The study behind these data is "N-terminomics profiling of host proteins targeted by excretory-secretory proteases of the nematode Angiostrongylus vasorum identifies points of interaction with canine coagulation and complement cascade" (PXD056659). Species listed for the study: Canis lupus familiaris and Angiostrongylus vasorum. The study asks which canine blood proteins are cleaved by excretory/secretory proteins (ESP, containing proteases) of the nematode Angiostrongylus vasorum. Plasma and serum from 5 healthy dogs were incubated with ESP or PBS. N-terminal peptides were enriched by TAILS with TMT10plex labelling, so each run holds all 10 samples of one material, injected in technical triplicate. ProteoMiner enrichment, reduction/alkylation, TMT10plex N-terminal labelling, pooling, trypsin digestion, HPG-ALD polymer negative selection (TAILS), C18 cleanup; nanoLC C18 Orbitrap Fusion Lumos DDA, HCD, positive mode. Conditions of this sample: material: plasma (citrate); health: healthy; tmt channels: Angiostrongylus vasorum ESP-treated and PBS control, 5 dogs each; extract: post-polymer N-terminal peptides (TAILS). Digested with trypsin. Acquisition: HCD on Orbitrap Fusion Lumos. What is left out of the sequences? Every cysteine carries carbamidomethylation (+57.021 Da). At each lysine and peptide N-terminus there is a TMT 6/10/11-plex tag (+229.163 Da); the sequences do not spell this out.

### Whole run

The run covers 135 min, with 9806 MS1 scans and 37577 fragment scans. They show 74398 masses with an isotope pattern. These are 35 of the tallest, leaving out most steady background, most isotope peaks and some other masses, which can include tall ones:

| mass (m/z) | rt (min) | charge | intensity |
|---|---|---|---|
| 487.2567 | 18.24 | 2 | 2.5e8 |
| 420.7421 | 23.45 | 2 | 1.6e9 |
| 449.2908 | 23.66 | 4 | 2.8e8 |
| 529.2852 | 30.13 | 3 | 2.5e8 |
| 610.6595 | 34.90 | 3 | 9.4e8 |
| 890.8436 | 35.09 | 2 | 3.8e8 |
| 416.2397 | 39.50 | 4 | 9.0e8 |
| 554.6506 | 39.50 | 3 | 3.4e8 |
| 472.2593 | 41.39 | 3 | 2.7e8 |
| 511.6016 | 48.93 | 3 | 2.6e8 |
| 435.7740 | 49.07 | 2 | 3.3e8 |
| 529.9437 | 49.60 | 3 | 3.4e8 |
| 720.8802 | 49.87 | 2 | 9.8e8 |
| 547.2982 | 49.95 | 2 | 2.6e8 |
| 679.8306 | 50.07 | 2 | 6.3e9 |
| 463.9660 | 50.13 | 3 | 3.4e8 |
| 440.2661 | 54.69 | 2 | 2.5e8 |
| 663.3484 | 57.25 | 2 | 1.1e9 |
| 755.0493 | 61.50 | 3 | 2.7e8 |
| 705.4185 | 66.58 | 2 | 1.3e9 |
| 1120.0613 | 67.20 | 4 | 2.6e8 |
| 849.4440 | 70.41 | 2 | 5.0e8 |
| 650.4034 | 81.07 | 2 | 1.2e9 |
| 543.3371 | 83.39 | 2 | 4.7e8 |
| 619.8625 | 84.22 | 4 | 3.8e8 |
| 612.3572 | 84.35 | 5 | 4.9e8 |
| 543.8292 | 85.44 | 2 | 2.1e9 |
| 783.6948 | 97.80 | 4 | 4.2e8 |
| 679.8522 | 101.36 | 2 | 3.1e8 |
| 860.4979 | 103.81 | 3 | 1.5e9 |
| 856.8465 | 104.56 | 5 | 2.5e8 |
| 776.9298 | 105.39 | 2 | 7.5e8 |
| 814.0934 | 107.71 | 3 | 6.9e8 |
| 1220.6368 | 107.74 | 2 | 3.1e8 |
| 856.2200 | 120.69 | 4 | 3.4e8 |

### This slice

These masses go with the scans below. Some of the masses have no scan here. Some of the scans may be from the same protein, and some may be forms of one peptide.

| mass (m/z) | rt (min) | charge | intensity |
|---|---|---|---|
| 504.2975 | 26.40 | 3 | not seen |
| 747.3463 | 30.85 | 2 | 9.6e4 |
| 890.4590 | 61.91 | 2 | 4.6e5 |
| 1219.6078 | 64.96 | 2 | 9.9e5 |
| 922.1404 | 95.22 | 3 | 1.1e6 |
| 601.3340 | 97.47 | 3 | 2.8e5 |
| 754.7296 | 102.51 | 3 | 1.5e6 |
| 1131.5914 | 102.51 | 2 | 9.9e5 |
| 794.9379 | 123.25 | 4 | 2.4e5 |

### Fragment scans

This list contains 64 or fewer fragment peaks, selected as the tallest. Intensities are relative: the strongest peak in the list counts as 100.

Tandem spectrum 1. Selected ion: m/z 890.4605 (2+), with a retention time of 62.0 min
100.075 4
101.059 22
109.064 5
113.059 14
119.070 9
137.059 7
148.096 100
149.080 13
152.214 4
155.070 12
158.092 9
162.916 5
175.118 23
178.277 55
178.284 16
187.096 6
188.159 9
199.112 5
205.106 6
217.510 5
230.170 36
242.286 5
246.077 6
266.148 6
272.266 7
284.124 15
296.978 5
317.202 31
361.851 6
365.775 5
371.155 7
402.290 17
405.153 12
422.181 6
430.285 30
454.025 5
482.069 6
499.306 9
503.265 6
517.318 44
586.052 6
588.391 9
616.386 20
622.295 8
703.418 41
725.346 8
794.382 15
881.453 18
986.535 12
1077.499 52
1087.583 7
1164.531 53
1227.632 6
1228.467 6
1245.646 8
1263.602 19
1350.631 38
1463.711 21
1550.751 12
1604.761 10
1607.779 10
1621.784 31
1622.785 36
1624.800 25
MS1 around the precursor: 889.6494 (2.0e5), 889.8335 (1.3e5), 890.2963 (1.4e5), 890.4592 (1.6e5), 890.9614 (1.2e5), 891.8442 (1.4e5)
Putative peptide: SLSVSPGETASISCR, probability 99%
Source protein: Ig-like domain-containing protein (A0A8C0SLW8, Canis lupus)
Peak annotations: 158.092 (y1-NH3+) | 175.118 (y1+) | 230.170 (intact tag) | 284.124 (internal PGE) | 317.202 (b1+) | 371.155 (internal SPGE) | 402.290 (a2+) | 405.153 (y3-NH3+) | 422.181 (y3+) | 430.285 (b2+) | 499.306 (b3-H2O+) | 517.318 (b3+) | 588.391 (a4+) | 616.386 (b4+) | 622.295 (y5+) | 703.418 (b5+) | 794.382 (y7+) | 881.453 (prec-H2O++) | 986.535 (b8+) | 1077.499 (y10+) | 1087.583 (b9+) | 1164.531 (y11+) | 1227.632 (b11-H2O+) | 1245.646 (b11+) | 1263.602 (y12+) | 1350.631 (y13+) | 1463.711 (y14+)

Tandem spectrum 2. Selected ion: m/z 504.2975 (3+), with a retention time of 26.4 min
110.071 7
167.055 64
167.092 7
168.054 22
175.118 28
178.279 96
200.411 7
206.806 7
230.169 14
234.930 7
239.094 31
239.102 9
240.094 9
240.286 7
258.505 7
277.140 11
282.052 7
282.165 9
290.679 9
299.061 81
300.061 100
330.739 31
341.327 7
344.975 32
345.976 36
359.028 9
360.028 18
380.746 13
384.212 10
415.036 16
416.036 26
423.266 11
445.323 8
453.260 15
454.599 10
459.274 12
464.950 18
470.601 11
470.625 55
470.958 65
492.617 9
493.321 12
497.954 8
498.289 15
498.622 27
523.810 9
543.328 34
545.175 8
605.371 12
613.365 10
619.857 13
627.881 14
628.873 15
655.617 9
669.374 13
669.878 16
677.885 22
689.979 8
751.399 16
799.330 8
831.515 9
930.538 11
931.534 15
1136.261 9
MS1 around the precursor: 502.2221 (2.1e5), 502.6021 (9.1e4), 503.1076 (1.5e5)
Putative peptide: none found

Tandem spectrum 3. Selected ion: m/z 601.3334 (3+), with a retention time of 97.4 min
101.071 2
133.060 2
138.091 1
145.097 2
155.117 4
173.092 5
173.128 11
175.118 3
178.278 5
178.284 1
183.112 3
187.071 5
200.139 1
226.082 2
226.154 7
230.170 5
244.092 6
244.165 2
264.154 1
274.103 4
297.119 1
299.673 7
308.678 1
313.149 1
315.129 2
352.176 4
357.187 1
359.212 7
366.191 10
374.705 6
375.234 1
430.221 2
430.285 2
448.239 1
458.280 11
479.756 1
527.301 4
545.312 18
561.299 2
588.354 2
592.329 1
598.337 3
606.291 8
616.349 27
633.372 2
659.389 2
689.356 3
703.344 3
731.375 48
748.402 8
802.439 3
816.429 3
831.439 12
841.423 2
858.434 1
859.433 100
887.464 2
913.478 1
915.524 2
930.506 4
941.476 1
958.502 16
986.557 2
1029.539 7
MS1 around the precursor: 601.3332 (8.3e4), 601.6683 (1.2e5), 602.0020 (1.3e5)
Putative peptide: SSSDPLALLQADTVR, probability 90%
Source protein: Sulfhydryl oxidase (QSOX1, A0A8C0PUZ8, Canis lupus)
Peak annotations: 101.071 (Imm-Q) | 175.118 (y1+) | 230.170 (intact tag) | 375.234 (y3+) | 561.299 (y5+) | 606.291 (b4+) | 689.356 (y6+) | 703.344 (b5+) | 802.439 (y7+) | 816.429 (b6+) | 887.464 (b7+) | 915.524 (y8+) | 986.557 (y9+)

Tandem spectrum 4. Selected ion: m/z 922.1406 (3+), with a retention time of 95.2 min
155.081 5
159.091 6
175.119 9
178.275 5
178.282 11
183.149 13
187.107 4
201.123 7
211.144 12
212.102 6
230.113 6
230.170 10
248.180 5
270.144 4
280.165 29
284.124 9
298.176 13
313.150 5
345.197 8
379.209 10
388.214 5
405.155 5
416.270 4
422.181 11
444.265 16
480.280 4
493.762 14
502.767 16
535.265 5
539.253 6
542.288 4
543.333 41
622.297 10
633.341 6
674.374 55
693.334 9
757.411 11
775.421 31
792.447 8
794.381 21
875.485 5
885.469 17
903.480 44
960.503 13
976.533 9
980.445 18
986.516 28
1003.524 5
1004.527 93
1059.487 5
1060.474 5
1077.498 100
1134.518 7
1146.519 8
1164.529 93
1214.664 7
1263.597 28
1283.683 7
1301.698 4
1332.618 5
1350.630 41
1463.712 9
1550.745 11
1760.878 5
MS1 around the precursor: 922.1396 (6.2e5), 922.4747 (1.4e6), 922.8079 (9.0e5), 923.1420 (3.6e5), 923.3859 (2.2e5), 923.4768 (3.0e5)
Putative peptide: DIVMTQTPLSVSVSPGETASISCR, probability 95%
Source protein: a variant or close relative of Ig-like domain-containing protein (A0A8C0SLW8, Canis lupus)
Peak annotations: 175.119 (y1+) | 230.170 (intact tag) | 280.165 (internal PLS-H2O) | 284.124 (internal PGE) | 298.176 (internal PLS) | 345.197 (b1+) | 405.155 (y3-NH3+) | 422.181 (y3+) | 535.265 (y4+) | 539.253 (y10++) | 622.297 (y5+) | 693.334 (y6+) | 794.381 (y7+) | 980.445 (y9+) | 1059.487 (y10-H2O+) | 1060.474 (y10-NH3+) | 1077.498 (y10+) | 1146.519 (y11-H2O+) | 1164.529 (y11+) | 1263.597 (y12+) | 1332.618 (y13-H2O+) | 1350.630 (y13+)

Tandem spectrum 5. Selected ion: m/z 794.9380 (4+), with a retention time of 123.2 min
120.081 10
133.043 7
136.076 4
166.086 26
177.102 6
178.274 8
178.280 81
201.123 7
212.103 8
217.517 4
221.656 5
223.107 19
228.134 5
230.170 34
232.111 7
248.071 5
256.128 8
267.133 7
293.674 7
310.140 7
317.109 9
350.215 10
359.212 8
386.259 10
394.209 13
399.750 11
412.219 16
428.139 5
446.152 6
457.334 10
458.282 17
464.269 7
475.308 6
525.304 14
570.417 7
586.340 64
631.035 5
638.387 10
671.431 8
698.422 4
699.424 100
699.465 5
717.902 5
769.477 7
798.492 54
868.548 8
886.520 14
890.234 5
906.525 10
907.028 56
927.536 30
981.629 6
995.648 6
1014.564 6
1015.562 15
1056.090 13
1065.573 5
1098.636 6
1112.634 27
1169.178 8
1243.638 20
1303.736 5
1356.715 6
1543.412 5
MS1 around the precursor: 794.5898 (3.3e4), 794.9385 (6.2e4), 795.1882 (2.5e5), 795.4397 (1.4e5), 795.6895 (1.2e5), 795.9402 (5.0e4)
Putative peptide: unknown

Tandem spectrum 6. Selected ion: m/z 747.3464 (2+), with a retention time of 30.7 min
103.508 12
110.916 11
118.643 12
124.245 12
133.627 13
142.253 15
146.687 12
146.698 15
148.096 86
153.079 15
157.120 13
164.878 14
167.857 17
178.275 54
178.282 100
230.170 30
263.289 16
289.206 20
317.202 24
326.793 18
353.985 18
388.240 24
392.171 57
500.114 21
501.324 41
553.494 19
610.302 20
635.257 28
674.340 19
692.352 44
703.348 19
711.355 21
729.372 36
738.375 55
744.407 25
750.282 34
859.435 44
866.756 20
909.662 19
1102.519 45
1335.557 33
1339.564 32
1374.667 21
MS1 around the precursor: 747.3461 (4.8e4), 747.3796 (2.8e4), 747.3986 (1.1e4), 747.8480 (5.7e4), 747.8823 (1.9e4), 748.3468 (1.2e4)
Putative peptide: SALQDDQDCGR, probability 99%
Source protein: Sortilin (A0A8C0YZK8, Canis lupus)
Peak annotations: 230.170 (intact tag) | 289.206 (a1+) | 317.202 (b1+) | 388.240 (b2+) | 392.171 (y3+) | 501.324 (b3+) | 635.257 (y5+) | 744.407 (b5+) | 750.282 (y6+) | 859.435 (b6+) | 1102.519 (b8+)

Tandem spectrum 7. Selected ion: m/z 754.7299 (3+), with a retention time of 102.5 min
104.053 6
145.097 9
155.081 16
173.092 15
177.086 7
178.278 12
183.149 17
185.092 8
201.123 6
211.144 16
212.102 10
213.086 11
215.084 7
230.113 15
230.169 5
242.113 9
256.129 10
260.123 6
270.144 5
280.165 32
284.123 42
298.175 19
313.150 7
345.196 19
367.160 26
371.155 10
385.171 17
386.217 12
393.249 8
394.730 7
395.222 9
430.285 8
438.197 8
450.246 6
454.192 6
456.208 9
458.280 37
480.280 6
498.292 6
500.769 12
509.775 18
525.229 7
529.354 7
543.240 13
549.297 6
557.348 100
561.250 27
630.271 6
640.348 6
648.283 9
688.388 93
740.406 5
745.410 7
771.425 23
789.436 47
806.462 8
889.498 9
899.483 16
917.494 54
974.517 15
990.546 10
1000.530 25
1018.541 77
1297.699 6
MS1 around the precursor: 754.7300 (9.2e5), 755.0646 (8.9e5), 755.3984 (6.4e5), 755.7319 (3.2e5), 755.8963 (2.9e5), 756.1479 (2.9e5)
Putative peptide: DIVMTQTPLSLSVSPGETAS, probability 99%
Source protein: Ig-like domain-containing protein (A0A8C0SLW8, Canis lupus)
Peak annotations: 104.053 (Imm-M) | 145.097 (internal TA-CO) | 155.081 (internal PG) | 173.092 (internal TA) | 177.086 (y2+) | 183.149 (internal PL-CO) | 185.092 (internal SP) | 201.123 (internal LS) | 211.144 (internal PL) | 212.102 (internal TQ-H2O) | 230.113 (internal TQ) | 230.169 (intact tag) | 242.113 (internal SPG) | 260.123 (y3-H2O+) | 280.165 (internal PLS-H2O) | 284.123 (internal PGE) | 298.175 (internal PLS) | 345.196 (b1+) | 371.155 (internal SPGE) | 385.171 (internal PGET) | 430.285 (a2+) | 456.208 (internal PGETA) | 458.280 (b2+) | 498.292 (internal PLSLS) | 529.354 (a3+) | 543.240 (y6-H2O+) | 557.348 (b3+) | 561.250 (y6+) | 630.271 (y7-H2O+) | 648.283 (y7+) | 688.388 (b4+) | 771.425 (b5-H2O+) | 789.436 (b5+) | 889.498 (a6+) | 899.483 (b6-H2O+) | 917.494 (b6+) | 990.546 (a7+) | 1000.530 (b7-H2O+) | 1018.541 (b7+) | 1297.699 (b10-H2O+)

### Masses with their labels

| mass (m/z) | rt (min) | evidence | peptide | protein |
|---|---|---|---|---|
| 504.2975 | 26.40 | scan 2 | no label | - |
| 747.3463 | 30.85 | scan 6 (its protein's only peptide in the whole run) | SALQDDQDCGR | Sortilin (A0A8C0YZK8) (rests on one peptide) |
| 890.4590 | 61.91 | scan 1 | SLSVSPGETASISCR | Ig-like domain-containing protein (A0A8C0SLW8) |
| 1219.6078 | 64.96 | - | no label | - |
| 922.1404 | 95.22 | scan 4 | DIVMTQTPLSVSVSPGETASISCR | a variant or close relative of Ig-like domain-containing protein (A0A8C0SLW8) |
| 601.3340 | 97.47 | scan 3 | SSSDPLALLQADTVR | QSOX1 |
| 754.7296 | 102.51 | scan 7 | DIVMTQTPLSLSVSPGETAS | Ig-like domain-containing protein (A0A8C0SLW8) |
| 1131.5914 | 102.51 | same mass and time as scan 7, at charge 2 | DIVMTQTPLSLSVSPGETAS | Ig-like domain-containing protein (A0A8C0SLW8) |
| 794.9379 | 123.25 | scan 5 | no label | - |

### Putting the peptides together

- Scans 1, 4 and 7: 3 peptides of Ig-like domain-containing protein (A0A8C0SLW8, Canis lupus) or of its close relatives.